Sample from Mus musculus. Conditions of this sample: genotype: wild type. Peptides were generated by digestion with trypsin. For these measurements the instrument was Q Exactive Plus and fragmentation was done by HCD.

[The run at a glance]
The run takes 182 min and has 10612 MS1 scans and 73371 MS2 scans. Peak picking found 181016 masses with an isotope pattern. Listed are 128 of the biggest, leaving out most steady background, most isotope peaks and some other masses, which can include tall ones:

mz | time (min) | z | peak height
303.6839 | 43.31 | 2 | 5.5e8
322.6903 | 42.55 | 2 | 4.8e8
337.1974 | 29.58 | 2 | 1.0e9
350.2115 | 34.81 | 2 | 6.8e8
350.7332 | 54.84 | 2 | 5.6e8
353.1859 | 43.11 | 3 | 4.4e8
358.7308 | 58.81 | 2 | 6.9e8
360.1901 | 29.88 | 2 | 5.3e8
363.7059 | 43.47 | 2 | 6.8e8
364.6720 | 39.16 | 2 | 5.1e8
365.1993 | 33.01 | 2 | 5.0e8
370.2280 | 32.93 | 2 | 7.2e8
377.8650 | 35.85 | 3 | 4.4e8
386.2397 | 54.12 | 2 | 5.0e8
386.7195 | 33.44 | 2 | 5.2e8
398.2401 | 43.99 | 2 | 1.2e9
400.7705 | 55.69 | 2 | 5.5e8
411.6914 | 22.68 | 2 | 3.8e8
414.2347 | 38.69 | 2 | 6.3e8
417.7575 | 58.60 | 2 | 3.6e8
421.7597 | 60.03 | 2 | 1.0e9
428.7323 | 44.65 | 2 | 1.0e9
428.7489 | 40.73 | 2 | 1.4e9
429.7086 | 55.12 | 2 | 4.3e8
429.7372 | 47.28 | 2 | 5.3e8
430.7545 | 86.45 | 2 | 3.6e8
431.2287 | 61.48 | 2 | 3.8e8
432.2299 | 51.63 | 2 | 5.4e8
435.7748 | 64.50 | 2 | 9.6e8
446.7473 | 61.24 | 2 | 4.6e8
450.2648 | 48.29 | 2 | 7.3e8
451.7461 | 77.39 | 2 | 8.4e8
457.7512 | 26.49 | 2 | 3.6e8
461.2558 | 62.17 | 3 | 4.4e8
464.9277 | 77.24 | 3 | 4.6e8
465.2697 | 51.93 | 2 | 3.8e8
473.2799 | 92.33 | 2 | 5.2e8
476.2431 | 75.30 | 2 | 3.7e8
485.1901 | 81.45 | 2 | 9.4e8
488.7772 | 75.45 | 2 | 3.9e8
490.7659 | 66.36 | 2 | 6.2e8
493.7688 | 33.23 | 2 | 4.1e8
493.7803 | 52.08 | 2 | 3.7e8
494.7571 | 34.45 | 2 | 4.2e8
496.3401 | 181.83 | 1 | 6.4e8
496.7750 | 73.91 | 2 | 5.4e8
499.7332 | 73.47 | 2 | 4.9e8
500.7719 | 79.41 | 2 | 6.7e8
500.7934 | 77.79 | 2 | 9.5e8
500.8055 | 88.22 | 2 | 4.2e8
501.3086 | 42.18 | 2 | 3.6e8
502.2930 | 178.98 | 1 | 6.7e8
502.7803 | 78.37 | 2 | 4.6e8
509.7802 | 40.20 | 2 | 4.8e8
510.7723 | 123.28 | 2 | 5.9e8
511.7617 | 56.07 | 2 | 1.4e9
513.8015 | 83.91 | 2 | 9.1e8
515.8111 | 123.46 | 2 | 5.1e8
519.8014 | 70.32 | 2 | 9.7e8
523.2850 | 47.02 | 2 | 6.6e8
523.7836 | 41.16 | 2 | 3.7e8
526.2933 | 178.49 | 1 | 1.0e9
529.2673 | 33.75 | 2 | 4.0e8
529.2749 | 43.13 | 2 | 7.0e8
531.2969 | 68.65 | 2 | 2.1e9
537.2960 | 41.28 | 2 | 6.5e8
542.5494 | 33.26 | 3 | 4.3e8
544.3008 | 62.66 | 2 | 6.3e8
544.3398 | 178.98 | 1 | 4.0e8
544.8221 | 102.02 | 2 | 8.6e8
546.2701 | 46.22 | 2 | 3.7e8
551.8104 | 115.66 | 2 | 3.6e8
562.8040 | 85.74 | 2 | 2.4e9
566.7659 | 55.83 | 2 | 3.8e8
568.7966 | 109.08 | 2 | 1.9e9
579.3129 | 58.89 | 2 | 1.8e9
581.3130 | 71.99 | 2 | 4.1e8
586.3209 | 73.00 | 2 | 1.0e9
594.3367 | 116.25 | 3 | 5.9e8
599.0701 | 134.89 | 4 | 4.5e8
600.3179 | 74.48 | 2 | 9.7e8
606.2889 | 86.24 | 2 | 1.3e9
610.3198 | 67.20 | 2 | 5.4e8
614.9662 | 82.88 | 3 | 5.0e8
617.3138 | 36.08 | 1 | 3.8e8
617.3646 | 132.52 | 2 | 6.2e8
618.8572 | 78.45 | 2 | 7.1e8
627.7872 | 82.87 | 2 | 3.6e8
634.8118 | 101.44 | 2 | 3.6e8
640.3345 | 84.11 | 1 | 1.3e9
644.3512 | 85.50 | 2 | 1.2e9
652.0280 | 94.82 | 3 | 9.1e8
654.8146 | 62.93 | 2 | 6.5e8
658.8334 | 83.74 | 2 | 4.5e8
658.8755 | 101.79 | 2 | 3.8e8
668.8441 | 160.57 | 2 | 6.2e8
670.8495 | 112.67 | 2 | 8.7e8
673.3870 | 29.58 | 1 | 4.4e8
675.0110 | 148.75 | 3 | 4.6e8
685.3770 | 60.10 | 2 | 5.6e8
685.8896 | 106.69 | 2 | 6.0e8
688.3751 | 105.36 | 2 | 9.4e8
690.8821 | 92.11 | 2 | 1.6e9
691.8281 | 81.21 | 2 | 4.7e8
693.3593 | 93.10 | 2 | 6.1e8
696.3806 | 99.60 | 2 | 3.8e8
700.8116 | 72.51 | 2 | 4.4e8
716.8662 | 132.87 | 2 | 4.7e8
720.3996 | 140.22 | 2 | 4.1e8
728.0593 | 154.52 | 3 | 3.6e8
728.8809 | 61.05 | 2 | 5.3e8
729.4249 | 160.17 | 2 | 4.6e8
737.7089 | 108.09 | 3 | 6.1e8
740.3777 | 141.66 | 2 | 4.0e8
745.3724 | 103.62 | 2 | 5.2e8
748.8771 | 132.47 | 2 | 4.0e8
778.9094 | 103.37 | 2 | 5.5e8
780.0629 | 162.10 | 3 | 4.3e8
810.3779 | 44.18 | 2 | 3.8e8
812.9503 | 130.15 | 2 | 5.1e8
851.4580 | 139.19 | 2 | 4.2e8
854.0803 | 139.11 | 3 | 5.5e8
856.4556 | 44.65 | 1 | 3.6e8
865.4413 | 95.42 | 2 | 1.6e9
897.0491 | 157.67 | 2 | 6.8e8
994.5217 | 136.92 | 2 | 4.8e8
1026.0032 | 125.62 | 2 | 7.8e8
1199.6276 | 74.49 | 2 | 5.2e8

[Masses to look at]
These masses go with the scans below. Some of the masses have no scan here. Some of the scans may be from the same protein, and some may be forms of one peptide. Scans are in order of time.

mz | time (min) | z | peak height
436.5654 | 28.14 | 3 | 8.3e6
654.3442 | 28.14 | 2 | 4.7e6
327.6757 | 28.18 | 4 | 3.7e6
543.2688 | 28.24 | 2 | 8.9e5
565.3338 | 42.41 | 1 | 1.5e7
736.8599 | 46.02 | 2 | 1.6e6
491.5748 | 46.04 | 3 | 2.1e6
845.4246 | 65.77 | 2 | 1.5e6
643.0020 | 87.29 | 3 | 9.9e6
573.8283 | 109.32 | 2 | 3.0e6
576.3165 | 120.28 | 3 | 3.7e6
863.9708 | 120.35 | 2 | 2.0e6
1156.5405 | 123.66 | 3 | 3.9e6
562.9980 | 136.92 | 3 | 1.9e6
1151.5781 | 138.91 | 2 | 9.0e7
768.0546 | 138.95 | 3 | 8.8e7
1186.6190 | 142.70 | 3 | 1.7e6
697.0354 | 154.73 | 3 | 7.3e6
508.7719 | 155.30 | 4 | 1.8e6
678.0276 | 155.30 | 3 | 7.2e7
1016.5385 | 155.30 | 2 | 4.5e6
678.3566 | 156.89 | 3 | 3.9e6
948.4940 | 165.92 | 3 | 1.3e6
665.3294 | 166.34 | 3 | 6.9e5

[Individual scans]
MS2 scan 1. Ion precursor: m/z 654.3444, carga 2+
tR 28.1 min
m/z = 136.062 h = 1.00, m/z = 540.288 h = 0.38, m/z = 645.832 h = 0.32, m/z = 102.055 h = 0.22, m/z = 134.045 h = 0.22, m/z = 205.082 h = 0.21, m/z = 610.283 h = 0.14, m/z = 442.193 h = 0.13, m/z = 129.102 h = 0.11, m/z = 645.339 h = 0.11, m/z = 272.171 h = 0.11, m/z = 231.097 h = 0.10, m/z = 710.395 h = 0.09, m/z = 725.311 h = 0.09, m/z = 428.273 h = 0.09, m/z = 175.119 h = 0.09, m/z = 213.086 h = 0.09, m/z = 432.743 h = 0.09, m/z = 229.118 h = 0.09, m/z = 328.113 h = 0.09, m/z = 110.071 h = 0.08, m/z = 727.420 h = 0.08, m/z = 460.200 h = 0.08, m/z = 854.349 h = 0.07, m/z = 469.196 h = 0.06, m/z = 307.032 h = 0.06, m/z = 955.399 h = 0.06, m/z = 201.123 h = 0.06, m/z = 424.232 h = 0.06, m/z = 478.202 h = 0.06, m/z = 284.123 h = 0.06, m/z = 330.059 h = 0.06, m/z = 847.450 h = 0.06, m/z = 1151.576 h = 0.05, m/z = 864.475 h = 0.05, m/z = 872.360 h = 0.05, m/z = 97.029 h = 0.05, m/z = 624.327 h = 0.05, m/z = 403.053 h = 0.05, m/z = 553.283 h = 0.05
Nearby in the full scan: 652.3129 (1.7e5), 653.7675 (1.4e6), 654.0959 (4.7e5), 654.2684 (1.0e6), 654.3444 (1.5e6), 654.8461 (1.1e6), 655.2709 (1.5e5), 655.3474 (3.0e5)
Matched peaks: 175.119: y1 | 272.171: y2 | 428.273: y3 | 727.420: y6 | 864.475: y7 | 432.743: y7^2 | 540.288: y9^2 | 229.118: b2 | 710.395: y6-NH3 | 847.450: y7-NH3 | 424.232: y7-NH3^2 | 201.123: a2 | 645.339: precursor-H2O^2 | 645.832: precursor-NH3^2 | 102.055: imm. E | 110.071: imm. H
Peptide matches:
1. VESQHGIERPR 99%
Source protein: Protein piccolo (Pclo, Q9QYX7)

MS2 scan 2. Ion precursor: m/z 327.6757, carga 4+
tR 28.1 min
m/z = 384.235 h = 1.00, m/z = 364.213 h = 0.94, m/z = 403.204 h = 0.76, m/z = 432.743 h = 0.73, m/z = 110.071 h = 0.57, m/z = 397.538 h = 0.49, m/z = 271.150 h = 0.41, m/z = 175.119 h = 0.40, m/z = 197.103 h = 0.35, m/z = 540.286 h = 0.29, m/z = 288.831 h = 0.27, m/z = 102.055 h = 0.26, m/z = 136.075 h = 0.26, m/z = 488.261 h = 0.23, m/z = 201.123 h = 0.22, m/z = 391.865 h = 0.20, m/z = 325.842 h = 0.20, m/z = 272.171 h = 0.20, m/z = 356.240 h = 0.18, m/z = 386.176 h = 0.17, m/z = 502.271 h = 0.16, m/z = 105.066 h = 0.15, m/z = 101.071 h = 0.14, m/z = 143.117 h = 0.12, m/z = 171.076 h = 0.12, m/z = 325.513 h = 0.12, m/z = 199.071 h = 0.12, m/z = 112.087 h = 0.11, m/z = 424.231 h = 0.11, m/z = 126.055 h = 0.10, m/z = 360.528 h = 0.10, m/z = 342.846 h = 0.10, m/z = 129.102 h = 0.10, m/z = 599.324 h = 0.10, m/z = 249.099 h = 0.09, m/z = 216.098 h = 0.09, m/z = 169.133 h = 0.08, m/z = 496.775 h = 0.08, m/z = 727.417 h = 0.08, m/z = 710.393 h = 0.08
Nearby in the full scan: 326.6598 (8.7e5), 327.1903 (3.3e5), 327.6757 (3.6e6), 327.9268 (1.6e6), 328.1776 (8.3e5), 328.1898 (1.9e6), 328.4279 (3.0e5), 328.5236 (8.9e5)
Same neutral mass as scan 1, at another charge and at about the same time. Recurring here: that scan's y1, y2, y6, y7^2 and y9^2.
Matched peaks: 175.119: y1 | 272.171: y2 | 727.417: y6 | 364.213: y6^2 | 432.743: y7^2 | 288.831: y7^3 | 496.775: y8^2 | 540.286: y9^2 | 360.528: y9^3 | 710.393: y6-NH3 | 424.231: y7-NH3^2 | 488.261: y8-NH3^2 | 201.123: a2 | 216.098: int(SQ) | 101.071: imm. Q | 102.055: imm. E | 110.071: imm. H | 112.087: imm. R-NH3
Peptide matches:
1. VESQHGIERPR 99%
Source protein: Protein piccolo (Pclo, Q9QYX7)

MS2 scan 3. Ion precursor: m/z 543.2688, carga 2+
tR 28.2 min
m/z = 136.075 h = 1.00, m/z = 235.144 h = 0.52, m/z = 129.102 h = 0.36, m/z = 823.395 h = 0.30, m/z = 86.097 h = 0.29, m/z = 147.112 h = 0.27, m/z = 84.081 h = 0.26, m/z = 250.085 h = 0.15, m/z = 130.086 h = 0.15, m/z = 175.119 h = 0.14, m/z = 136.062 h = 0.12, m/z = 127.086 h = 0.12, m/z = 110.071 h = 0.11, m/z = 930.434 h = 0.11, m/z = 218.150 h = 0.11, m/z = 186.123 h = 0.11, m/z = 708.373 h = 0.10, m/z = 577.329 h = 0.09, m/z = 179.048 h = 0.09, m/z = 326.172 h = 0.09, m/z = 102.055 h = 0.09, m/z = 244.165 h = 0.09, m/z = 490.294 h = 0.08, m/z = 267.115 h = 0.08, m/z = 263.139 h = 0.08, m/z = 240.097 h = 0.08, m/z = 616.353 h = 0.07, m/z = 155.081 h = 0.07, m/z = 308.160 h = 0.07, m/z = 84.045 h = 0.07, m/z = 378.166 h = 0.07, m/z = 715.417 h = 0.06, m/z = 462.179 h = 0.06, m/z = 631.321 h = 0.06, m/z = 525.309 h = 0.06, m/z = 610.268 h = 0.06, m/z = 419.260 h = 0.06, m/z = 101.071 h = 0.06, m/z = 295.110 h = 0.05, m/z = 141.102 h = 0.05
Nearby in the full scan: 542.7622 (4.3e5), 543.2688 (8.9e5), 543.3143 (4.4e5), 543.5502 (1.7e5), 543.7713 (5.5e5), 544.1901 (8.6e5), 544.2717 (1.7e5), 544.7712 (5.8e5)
Matched peaks: 147.112: y1 | 419.260: y3 | 490.294: y4 | 577.329: y5 | 708.373: y6 | 823.395: y7 | 263.139: b2 | 378.166: b3 | 129.102: y1-H2O | 130.086: y1-NH3 | 235.144: a2 | 84.081: imm. K-NH3 | 136.075: imm. Y
Peptide matches:
1. YVDMSAK(cam)SK 75%
Source protein: ATP synthase peripheral stalk subunit OSCP, mitochondrial (Atp5po, Q9DB20), if the peptide is right

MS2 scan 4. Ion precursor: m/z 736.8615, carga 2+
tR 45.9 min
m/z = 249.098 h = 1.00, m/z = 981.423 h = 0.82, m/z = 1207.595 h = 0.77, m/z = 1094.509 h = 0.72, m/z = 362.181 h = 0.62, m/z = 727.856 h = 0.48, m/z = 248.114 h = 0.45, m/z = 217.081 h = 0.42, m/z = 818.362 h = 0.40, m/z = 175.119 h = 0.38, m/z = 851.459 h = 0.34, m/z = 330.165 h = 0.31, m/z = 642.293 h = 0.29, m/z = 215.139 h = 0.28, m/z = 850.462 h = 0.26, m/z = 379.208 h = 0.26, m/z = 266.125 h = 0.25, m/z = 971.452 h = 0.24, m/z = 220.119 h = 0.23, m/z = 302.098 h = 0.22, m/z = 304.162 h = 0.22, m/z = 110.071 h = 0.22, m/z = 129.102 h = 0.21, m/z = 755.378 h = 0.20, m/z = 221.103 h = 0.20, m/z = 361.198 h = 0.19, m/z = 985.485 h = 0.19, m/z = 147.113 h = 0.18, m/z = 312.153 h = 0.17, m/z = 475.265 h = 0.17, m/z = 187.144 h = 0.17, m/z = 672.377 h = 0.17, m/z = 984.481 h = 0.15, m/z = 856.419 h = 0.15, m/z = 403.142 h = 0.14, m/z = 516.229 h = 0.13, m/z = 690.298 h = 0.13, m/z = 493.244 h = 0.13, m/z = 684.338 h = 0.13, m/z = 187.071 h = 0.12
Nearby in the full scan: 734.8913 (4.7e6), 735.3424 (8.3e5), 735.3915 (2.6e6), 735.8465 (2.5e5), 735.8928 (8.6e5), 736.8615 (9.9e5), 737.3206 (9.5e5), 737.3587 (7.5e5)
Matched peaks: 175.119: y1 | 304.162: y2 | 690.298: y5 | 818.362: y6 | 981.423: y7 | 1094.509: y8 | 1207.595: y9 | 266.125: b2 | 379.208: b3 | 248.114: b2-H2O | 249.098: b2-NH3 | 361.198: b3-H2O | 362.181: b3-NH3 | 475.265: b4-NH3 | 727.856: precursor-H2O^2 | 110.071: imm. H
Peptide matches:
1. QHLLYQQEEER 99%
Source protein: Protein piccolo (Pclo, Q9QYX7)

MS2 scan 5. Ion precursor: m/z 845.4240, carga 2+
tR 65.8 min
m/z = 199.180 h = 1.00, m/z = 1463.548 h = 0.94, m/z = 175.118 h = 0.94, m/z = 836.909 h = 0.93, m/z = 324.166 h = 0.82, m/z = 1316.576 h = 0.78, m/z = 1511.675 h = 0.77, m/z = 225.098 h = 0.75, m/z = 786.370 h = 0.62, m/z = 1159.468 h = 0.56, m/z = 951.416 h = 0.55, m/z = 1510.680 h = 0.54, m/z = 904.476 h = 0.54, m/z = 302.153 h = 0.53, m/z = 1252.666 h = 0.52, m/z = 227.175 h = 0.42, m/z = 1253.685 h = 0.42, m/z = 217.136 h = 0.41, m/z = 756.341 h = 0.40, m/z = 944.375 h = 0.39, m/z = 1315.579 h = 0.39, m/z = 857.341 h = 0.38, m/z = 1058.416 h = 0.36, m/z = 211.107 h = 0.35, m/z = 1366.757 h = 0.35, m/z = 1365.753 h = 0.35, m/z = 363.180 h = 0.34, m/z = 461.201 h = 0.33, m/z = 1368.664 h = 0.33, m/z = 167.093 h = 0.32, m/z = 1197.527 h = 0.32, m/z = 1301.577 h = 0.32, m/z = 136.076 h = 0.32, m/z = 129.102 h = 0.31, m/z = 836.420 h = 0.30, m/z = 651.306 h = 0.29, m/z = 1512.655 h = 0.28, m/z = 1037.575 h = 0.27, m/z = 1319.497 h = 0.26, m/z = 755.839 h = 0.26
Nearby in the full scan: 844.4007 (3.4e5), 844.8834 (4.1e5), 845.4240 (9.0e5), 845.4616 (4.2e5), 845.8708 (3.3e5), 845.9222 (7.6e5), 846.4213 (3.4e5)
Matched peaks: 175.118: y1 | 904.476: y8 | 786.370: b7 | 836.420: precursor-H2O^2 | 836.909: precursor-NH3^2
Peptide matches:
1. RDVQATDTSIEELGR 60%
Source protein: Stomatin-like protein 2, mitochondrial (Stoml2, Q99JB2), if the peptide is right

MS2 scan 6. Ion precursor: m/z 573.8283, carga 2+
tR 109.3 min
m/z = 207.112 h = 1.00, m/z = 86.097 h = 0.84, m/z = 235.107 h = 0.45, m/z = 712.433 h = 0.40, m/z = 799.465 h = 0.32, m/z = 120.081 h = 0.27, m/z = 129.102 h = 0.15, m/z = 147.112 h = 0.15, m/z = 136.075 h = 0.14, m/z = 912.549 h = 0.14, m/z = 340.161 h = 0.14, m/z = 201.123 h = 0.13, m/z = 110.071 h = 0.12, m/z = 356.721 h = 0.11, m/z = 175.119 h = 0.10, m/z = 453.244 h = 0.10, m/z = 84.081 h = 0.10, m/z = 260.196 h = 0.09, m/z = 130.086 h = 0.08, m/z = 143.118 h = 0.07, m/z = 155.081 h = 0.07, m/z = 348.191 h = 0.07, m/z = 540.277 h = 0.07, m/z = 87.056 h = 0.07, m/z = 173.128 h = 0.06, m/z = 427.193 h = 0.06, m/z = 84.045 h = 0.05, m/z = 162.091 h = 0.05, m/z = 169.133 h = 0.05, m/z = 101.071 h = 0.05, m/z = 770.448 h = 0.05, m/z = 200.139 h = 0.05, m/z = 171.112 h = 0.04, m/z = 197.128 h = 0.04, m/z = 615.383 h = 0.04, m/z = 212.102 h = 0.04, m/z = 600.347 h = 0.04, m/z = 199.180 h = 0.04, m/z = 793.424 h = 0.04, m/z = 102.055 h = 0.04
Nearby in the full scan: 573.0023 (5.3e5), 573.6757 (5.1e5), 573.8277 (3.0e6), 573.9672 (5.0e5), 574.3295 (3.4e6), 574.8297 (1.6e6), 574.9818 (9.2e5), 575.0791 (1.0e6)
Matched peaks: 147.112: y1 | 260.196: y2 | 615.383: y5 | 712.433: y6 | 356.721: y6^2 | 799.465: y7 | 912.549: y8 | 235.107: b2 | 348.191: b3 | 129.102: y1-H2O | 130.086: y1-NH3 | 207.112: a2 | 173.128: int(LS-CO) | 201.123: int(LS) | 212.102: int(PN) | 340.161: int(PNQ) | 427.193: int(SPNQ) | 453.244: int(PNQI) | 84.045: imm. Q-NH3 | 84.081: imm. K-NH3 | 86.097: imm. L/I | 87.056: imm. N | 101.071: imm. Q | 120.081: imm. F
Peptide matches:
1. SFLSPNQILK 99%
Source protein: ATP synthase peripheral stalk subunit OSCP, mitochondrial (Atp5po, Q9DB20)

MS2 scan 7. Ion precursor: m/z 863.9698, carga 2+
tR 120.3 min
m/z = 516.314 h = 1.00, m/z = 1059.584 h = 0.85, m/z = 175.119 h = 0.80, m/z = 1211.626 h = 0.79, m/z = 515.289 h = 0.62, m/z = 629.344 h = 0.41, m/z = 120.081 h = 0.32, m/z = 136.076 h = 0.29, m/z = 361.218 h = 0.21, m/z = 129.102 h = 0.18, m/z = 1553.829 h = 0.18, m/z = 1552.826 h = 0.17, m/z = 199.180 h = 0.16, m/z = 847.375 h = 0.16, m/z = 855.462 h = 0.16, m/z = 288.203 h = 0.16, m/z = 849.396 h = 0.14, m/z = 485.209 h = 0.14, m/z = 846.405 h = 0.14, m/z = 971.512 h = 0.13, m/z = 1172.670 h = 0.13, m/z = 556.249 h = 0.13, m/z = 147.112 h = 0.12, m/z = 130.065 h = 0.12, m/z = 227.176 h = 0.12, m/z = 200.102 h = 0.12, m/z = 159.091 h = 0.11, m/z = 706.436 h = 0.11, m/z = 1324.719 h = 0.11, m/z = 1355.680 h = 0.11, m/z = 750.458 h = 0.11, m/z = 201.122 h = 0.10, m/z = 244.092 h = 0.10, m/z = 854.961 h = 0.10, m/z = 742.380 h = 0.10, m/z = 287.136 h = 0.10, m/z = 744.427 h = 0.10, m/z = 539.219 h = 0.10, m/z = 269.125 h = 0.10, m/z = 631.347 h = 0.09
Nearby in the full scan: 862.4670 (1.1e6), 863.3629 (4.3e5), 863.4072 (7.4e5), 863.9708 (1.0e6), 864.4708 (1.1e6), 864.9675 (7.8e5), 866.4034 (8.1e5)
Matched peaks: 175.119: y1 | 516.314: y4 | 631.347: y5 | 744.427: y6 | 515.289: y8^2 | 629.344: y10^2 | 227.176: b2 | 1211.626: b10 | 1324.719: b11 | 1552.826: b13 | 287.136: y2-NH3 | 1355.680: y11-NH3 | 742.380: y12-NH3^2 | 199.180: a2 | 854.961: precursor-H2O^2 | 855.462: precursor-NH3^2 | 244.092: int(QD) | 1553.829: b13 iso1
Peptide matches:
1. ILQDIDRELDLVER 99%
Source protein: Protein piccolo (Pclo, Q9QYX7)

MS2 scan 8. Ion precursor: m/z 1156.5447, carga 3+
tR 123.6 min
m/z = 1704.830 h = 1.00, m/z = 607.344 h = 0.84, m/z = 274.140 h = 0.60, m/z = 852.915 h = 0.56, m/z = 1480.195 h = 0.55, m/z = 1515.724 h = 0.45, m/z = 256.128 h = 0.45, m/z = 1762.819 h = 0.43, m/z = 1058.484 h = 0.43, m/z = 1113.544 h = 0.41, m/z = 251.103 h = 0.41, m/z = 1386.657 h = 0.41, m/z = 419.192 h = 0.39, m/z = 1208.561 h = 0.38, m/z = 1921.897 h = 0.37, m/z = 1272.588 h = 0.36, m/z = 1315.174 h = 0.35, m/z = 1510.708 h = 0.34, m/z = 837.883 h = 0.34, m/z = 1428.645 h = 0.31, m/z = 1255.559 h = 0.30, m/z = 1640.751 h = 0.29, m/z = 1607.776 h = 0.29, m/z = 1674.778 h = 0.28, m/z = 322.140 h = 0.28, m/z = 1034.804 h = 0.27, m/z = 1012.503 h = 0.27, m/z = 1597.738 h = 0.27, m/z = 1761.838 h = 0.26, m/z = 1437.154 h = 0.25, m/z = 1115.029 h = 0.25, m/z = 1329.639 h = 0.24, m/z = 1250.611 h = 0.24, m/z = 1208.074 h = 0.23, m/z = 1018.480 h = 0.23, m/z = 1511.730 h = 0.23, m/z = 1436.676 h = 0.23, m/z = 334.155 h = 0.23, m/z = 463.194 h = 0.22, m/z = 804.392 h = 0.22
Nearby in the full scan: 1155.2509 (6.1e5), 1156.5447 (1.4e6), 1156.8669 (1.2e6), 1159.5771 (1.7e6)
Matched peaks: 1921.897: y17 | 1208.561: b23^2
Peptide matches:
1. IGLEERSSMASSPISSISADSFYADIDHHTSR at M+1 40%
2. GC(cam)SWLGDVAARVWTC(cam)IC(cam)VHMC(cam)GRGAFSVVR 10%
Source protein: Protein piccolo (Pclo, Q9QYX7), if the peptide is right

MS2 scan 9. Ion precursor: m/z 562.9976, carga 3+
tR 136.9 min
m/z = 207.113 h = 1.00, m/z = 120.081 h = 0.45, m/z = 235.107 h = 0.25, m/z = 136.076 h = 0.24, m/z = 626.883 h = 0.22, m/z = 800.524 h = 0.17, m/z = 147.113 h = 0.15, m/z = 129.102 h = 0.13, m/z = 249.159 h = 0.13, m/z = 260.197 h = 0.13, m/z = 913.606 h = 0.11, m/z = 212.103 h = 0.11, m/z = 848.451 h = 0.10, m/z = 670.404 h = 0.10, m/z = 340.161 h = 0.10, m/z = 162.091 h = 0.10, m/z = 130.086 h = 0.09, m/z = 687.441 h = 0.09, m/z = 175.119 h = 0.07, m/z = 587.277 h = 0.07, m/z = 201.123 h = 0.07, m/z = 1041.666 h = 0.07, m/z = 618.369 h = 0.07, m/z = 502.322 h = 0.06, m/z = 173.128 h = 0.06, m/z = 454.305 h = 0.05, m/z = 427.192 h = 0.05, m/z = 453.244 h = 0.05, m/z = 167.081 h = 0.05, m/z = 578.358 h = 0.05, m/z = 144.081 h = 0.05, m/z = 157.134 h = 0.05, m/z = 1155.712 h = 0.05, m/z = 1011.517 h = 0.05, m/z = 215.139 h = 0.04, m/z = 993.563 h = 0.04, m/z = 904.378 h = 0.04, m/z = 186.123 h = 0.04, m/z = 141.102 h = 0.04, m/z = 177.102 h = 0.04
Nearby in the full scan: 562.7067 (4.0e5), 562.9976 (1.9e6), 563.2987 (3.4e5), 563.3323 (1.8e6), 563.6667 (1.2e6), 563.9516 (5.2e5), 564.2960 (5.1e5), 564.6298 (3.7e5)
Relative to scan 6, this peptide measures about 540.33 Da heavier. Shared peaks include that scan's b2, y1 and y2. Moved by the same mass, divided by the ion's charge: that scan's y5 to 1155.712 (y9 here), y6^2 to 626.883 (y10^2 here).
Matched peaks: 147.113: y1 | 260.197: y2 | 502.322: y4 | 687.441: y5 | 800.524: y6 | 913.606: y7 | 1041.666: y8 | 1155.712: y9 | 578.358: y9^2 | 626.883: y10^2 | 670.404: y11^2 | 235.107: b2 | 129.102: y1-H2O | 130.086: y1-NH3 | 618.369: y10-NH3^2 | 207.113: a2 | 173.128: int(LS-CO) | 201.123: int(LS) | 212.103: int(PN) | 340.161: int(PNQ) | 427.192: int(SPNQ) | 453.244: int(PNQI) | 120.081: imm. F
Peptide matches:
1. SFLSPNQILK(cam)LEIK 90%
Source protein: ATP synthase peripheral stalk subunit OSCP, mitochondrial (Atp5po, Q9DB20)

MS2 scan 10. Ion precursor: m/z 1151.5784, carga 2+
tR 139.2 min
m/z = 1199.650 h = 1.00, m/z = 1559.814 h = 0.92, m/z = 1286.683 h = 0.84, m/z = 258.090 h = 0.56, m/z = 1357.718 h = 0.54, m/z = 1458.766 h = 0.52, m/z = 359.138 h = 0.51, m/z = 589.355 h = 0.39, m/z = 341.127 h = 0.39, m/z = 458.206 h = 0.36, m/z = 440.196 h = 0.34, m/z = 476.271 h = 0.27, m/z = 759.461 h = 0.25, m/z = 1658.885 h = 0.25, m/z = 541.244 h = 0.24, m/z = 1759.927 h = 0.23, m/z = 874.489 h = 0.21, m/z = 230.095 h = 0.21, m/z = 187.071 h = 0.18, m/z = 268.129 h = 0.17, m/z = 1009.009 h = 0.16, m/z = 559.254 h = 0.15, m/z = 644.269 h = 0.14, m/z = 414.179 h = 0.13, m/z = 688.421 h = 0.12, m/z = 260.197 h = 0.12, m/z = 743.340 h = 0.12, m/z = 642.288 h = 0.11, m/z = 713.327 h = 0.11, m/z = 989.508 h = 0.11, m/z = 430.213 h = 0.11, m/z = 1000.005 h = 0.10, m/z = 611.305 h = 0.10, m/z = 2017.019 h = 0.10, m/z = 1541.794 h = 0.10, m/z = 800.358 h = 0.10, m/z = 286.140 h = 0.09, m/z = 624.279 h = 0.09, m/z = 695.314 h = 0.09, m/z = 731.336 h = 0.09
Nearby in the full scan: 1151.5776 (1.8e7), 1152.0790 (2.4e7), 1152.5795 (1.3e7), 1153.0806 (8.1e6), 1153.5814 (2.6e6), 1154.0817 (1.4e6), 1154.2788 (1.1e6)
Matched peaks: 260.197: y2 | 476.271: y4 | 589.355: y5 | 688.421: y6 | 759.461: y7 | 874.489: y8 | 989.508: y9 | 1199.650: y11 | 1286.683: y12 | 1357.718: y13 | 1458.766: y14 | 1559.814: y15 | 1658.885: y16 | 1759.927: y17 | 2017.019: y19 | 1009.009: y19^2 | 187.071: b2 | 286.140: b3 | 644.269: b6 | 743.340: b7 | 1541.794: y15-H2O | 1000.005: y19-H2O^2 | 268.129: b3-H2O | 230.095: int(PC(cam)-CO) | 258.090: int(PC(cam)) | 341.127: int(PC(cam)T-H2O) | 359.138: int(PC(cam)T) | 458.206: int(VPC(cam)T) | 559.254: int(PC(cam)TVT) | 611.305: int(PLDDAV)
Peptide matches:
1. GEVPC(cam)TVTTASPLDDAVLSELK 99%
Source protein: ATP synthase peripheral stalk subunit OSCP, mitochondrial (Atp5po, Q9DB20)

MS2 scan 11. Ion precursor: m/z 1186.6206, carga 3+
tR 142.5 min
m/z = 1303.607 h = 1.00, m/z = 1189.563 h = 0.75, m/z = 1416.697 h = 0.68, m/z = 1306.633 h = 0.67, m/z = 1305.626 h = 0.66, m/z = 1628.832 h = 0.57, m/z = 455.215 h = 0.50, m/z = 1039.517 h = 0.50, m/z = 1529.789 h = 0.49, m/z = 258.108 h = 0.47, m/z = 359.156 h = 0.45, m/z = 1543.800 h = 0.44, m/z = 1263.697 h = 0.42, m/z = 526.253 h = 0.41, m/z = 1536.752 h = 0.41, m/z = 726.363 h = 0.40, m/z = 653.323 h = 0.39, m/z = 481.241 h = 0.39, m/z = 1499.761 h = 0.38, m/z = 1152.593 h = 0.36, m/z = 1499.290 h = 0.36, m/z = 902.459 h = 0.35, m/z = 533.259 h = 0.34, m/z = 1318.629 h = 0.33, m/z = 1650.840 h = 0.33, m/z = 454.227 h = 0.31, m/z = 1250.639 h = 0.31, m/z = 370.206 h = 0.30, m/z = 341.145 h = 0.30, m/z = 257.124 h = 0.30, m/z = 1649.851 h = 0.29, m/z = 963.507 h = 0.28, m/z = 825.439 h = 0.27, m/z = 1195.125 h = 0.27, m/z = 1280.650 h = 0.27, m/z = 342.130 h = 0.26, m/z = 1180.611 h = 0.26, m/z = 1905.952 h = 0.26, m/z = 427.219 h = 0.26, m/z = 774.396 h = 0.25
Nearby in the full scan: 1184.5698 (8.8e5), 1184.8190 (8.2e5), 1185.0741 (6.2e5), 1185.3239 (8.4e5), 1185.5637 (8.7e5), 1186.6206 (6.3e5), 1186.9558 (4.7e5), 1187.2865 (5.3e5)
Matched peaks: 533.259: y4 | 774.396: y6 | 902.459: y7 | 1039.517: y8 | 1152.593: y9 | 1280.650: y10 | 1536.752: y12 | 1649.851: y13 | 825.439: y13^2 | 1905.952: y15 | 1195.125: y19^2 | 258.108: b2 | 359.156: b3 | 1250.639: y20-NH3^2 | 1499.290: y24-NH3^2 | 341.145: b3-H2O | 342.130: b3-NH3 | 454.227: b4-H2O | 455.215: b4-NH3 | 526.253: b5-NH3 | 653.323: b6-H2O | 1180.611: precursor-NH3^3 | 257.124: int(QQ) | 370.206: int(QQL)
Peptide matches:
1. QETLAQQQLQLEQIQQLQQQLHQQLEEQK at M+1 70%
2. QETLAQQQLQ(deam)LEQIQQLQQQLHQQLEEQK 5%
3. QETLAQQ(deam)QLQLEQIQQLQQQLHQQLEEQK 5%
4. QETLAQQQ(deam)LQLEQIQQLQQQLHQQLEEQK 5%
Source protein: Protein piccolo (Pclo, Q9QYX7)

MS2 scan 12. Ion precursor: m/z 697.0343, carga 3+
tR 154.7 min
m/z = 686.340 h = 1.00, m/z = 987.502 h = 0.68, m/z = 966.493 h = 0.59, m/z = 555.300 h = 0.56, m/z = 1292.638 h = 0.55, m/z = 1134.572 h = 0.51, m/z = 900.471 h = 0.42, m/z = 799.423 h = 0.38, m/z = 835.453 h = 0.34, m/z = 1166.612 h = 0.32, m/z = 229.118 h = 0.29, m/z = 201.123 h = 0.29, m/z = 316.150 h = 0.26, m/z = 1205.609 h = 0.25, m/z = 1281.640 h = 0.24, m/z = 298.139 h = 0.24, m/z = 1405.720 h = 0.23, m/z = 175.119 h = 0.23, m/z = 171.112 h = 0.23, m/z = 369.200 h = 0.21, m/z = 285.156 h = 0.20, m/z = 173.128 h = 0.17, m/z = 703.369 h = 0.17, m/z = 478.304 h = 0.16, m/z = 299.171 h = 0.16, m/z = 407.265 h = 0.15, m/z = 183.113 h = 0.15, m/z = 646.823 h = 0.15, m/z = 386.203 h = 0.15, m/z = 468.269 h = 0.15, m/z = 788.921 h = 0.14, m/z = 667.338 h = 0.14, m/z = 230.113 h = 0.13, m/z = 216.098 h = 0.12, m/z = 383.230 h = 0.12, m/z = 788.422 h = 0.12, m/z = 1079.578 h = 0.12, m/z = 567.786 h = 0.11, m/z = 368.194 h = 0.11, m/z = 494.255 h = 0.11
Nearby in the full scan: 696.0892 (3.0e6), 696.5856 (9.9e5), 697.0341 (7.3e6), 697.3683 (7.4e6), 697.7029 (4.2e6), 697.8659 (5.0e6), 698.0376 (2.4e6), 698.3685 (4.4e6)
Matched peaks: 175.119: y1 | 369.200: y2 | 468.269: y3 | 555.300: y4 | 686.340: y5 | 799.423: y6 | 900.471: y7 | 987.502: y8 | 494.255: y8^2 | 1134.572: y9 | 567.786: y9^2 | 1205.609: y10 | 1292.638: y11 | 646.823: y11^2 | 1405.720: y12 | 703.369: y12^2 | 788.422: y14^2 | 171.112: b2 | 285.156: b3 | 386.203: b4 | 368.194: b4-H2O | 667.338: b7-NH3 | 173.128: int(IS-CO) | 183.113: int(IS-H2O) | 201.123: int(IS) | 216.098: int(NT) | 230.113: int(TQ) | 299.171: int(QGI) | 788.921: y14^2 iso1
Peptide matches:
1. LGNTQGIISAFSTIMSVH(cam)R 90%
Source protein: ATP synthase peripheral stalk subunit OSCP, mitochondrial (Atp5po, Q9DB20)

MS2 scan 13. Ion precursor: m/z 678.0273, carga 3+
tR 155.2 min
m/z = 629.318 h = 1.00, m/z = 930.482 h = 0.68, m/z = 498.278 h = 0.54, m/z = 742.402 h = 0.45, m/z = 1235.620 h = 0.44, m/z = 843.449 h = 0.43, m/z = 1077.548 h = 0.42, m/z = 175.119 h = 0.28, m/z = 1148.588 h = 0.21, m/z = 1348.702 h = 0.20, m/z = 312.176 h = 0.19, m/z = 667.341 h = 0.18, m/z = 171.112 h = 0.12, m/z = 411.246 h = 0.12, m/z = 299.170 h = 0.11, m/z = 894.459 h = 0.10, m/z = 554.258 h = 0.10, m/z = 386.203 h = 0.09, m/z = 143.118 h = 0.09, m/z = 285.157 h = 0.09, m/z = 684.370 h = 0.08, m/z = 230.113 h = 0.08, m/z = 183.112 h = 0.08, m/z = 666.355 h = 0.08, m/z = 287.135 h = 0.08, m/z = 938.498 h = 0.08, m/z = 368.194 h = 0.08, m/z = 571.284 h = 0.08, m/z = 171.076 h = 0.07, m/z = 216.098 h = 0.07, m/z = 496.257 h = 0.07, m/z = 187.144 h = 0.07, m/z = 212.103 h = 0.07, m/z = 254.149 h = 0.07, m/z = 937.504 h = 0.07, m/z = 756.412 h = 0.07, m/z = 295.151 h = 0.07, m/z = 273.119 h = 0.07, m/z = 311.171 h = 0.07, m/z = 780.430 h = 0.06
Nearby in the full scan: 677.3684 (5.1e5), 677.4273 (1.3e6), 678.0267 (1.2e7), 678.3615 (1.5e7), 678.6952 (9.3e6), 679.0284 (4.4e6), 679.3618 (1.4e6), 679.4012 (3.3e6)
Compared with scan 12, this peptide measures about 57.02 Da lighter. Recurring here: that scan's b2, b3, b4 and y1. Moved by the same mass: that scan's y2 to 312.176, y3 to 411.246, y4 to 498.278, y5 to 629.318, y6 to 742.402.
Matched peaks: 175.119: y1 | 312.176: y2 | 411.246: y3 | 498.278: y4 | 629.318: y5 | 742.402: y6 | 843.449: y7 | 930.482: y8 | 1077.548: y9 | 1148.588: y10 | 1235.620: y11 | 1348.702: y12 | 171.112: b2 | 285.157: b3 | 386.203: b4 | 571.284: b6 | 684.370: b7 | 295.151: y2-NH3 | 368.194: b4-H2O | 554.258: b6-NH3 | 666.355: b7-H2O | 667.341: b7-NH3 | 780.430: b8-NH3 | 937.504: b10-H2O | 938.498: b10-NH3 | 143.118: a2 | 212.103: int(TQ-H2O) | 216.098: int(NT) | 230.113: int(TQ) | 273.119: int(GNT) | 287.135: int(TQG) | 299.170: int(QGI)
Peptide matches:
1. LGNTQGIISAFSTIMSVHR 99%
Source protein: ATP synthase peripheral stalk subunit OSCP, mitochondrial (Atp5po, Q9DB20)

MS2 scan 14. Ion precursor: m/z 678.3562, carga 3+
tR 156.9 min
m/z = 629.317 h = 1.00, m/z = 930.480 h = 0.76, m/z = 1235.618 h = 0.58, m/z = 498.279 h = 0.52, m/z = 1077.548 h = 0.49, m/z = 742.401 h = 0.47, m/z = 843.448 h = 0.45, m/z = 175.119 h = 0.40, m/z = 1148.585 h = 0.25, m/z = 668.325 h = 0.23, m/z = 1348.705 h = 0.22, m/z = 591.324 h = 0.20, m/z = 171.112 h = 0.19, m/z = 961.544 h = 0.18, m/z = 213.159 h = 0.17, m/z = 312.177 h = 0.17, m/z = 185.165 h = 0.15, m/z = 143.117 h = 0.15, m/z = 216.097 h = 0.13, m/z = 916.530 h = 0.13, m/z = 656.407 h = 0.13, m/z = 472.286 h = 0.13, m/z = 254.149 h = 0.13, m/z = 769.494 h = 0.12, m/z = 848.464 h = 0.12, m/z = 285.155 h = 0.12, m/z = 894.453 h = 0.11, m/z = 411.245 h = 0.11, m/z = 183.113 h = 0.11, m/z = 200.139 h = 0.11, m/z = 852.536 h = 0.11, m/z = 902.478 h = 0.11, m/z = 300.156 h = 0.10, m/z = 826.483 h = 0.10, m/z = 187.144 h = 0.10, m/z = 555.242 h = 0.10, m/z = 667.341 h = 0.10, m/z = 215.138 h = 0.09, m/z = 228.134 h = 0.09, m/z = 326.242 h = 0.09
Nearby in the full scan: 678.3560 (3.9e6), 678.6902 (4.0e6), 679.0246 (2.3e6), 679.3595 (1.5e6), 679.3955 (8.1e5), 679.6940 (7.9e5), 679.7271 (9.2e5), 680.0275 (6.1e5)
Relative to scan 13, this peptide measures about 0.99 Da heavier. The peaks in common include scan 13's y5, y6, y7, y8, y9, y10, y11 and y12.
Matched peaks: 175.119: y1 | 312.177: y2 | 411.245: y3 | 498.279: y4 | 629.317: y5 | 742.401: y6 | 843.448: y7 | 930.480: y8 | 1077.548: y9 | 1148.585: y10 | 1235.618: y11 | 1348.705: y12 | 171.112: b2 | 285.155: b3 | 555.242: b6-NH3 | 667.341: b7-H2O | 668.325: b7-NH3 | 143.117: a2 | 187.144: int(TI-CO) | 215.138: int(TI) | 216.097: int(NT) | 300.156: int(Q(deam)GI)
Peptide matches:
1. LGNTQ(deam)GIISAFSTIMSVHR 60%
2. LGN(deam)TQGIISAFSTIMSVHR 20%
3. LGNTQGIISAFSTIMSVHR at M+1 10%
Source protein: ATP synthase peripheral stalk subunit OSCP, mitochondrial (Atp5po, Q9DB20)

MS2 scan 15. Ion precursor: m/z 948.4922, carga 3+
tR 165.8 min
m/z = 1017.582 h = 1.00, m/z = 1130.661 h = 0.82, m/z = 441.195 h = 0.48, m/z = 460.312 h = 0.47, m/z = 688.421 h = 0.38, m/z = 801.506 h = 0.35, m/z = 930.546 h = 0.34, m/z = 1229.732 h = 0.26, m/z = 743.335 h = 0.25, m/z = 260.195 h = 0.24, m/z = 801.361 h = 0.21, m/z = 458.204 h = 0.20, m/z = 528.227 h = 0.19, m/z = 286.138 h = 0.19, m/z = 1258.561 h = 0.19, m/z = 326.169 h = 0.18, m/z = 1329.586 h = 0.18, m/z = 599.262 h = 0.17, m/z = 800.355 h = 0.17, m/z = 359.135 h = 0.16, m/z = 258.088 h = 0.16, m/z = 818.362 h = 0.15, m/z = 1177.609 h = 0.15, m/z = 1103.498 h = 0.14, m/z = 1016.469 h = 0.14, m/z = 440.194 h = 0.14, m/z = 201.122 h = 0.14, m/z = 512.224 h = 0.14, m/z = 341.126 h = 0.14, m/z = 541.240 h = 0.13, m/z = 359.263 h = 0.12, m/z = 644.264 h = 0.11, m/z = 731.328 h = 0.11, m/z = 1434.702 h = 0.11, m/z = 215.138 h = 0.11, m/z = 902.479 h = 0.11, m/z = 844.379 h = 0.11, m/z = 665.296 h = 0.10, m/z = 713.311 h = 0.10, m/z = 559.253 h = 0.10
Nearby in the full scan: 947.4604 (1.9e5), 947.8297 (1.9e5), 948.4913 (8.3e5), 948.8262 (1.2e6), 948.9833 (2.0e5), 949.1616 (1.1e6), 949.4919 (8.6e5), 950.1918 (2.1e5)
Against scan 10, this peptide measures about 541.31 Da heavier. Recurring here: scan 10's b3, b6, b7 and y2. Moved by the same mass: scan 10's y4 to 1017.582 (y8 here), y5 to 1130.661 (y9 here), y6 to 1229.732 (y10 here).
Matched peaks: 260.195: y2 | 359.263: y3 | 460.312: y4 | 688.421: y5 | 801.506: y6 | 930.546: y7 | 1017.582: y8 | 1130.661: y9 | 1229.732: y10 | 286.138: b3 | 644.264: b6 | 743.335: b7 | 844.379: b8 | 1016.469: b10 | 1103.498: b11 | 201.122: int(TV) | 258.088: int(PC(cam)) | 326.169: int(EVP) | 341.126: int(PC(cam)T-H2O) | 359.135: int(PC(cam)T) | 441.195: int(PLDD) | 458.204: int(VPC(cam)T) | 559.253: int(PC(cam)TVT)
Peptide matches:
1. GEVPC(cam)TVTTASPLDDAVLSELK(succ)TVLK 90%
Source protein: ATP synthase peripheral stalk subunit OSCP, mitochondrial (Atp5po, Q9DB20)

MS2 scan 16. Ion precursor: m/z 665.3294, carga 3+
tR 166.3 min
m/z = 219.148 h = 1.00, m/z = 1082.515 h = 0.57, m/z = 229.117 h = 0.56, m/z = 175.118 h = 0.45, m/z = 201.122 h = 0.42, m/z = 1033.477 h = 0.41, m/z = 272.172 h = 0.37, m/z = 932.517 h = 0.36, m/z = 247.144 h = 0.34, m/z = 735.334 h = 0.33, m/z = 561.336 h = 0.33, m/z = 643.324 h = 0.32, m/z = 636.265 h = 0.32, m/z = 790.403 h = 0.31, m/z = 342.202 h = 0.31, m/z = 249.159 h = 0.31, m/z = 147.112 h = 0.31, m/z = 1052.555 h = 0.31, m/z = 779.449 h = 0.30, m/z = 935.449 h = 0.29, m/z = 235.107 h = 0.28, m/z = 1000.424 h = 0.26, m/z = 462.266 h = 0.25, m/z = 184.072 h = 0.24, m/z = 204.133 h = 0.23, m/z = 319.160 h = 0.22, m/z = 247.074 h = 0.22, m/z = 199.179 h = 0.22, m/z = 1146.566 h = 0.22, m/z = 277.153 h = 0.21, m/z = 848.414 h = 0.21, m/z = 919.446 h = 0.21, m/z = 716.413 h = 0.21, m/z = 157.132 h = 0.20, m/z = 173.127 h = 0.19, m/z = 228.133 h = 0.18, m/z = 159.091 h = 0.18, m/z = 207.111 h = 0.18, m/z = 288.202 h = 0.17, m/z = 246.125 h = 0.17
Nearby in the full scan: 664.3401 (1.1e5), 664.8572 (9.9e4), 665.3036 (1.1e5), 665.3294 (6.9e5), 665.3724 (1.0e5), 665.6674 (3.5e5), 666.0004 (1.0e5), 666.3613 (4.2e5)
Matched peaks: 175.118: y1 | 272.172: y2 | 643.324: y5 | 790.403: y6 | 919.446: y7 | 1033.477: y8 | 1146.566: y9 | 229.117: b2 | 342.202: b3 | 848.414: b7 | 201.122: a2
Peptide matches:
1. IDLLMDFLNEFYAHPR 90%
Source protein: Potassium channel subfamily T member 1 (Kcnt1, Q6ZPR4) (or a close relative)

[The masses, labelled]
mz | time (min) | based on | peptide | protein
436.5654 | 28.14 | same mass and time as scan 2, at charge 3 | VESQHGIERPR | Pclo
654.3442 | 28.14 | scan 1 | VESQHGIERPR | Pclo
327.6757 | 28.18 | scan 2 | VESQHGIERPR | Pclo
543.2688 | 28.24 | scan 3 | YVDMSAK(cam)SK (uncertain) | Atp5po, if the peptide is right
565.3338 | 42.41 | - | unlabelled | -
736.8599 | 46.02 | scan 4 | QHLLYQQEEER | Pclo
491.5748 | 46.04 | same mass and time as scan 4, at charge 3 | QHLLYQQEEER | Pclo
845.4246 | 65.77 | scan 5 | RDVQATDTSIEELGR (uncertain) | Stoml2, if the peptide is right
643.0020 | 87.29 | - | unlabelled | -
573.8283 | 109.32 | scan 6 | SFLSPNQILK | Atp5po
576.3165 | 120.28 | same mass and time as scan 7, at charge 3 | ILQDIDRELDLVER | Pclo
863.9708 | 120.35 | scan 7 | ILQDIDRELDLVER | Pclo
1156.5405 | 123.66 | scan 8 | IGLEERSSMASSPISSISADSFYADIDHHTSR at M+1 (only a guess) | Pclo, if the peptide is right
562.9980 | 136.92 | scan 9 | SFLSPNQILK(cam)LEIK | Atp5po
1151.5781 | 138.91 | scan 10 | GEVPC(cam)TVTTASPLDDAVLSELK | Atp5po
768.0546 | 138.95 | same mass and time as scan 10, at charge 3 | GEVPC(cam)TVTTASPLDDAVLSELK | Atp5po
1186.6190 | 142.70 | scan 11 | QETLAQQQLQLEQIQQLQQQLHQQLEEQK at M+1 (modification uncertain) | Pclo
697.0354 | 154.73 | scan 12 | LGNTQGIISAFSTIMSVH(cam)R | Atp5po
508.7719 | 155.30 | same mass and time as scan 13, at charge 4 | LGNTQGIISAFSTIMSVHR | Atp5po
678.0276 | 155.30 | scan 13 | LGNTQGIISAFSTIMSVHR | Atp5po
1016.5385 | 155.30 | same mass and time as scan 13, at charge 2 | LGNTQGIISAFSTIMSVHR | Atp5po
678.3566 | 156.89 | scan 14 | LGNTQ(deam)GIISAFSTIMSVHR (modification uncertain) | Atp5po
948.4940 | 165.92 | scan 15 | GEVPC(cam)TVTTASPLDDAVLSELK(succ)TVLK | Atp5po
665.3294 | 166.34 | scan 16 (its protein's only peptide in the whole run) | IDLLMDFLNEFYAHPR | Kcnt1 (or a close relative) (rests on one peptide)

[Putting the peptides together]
- Scans 1, 2, 4, 7 and 11: 4 peptides of Protein piccolo (Pclo, Q9QYX7). These scans cover residues 3194-3204, 3212-3240, 3690-3703 and 3775-3785 of its 5068 residues. Scan 8 may belong here too.
- Scans 6, 9, 10, 12, 13, 14 and 15: 5 peptides of ATP synthase peripheral stalk subunit OSCP, mitochondrial (Atp5po, Q9DB20). These scans cover residues 118-176 of its 213 residues. Scan 3 may belong here too.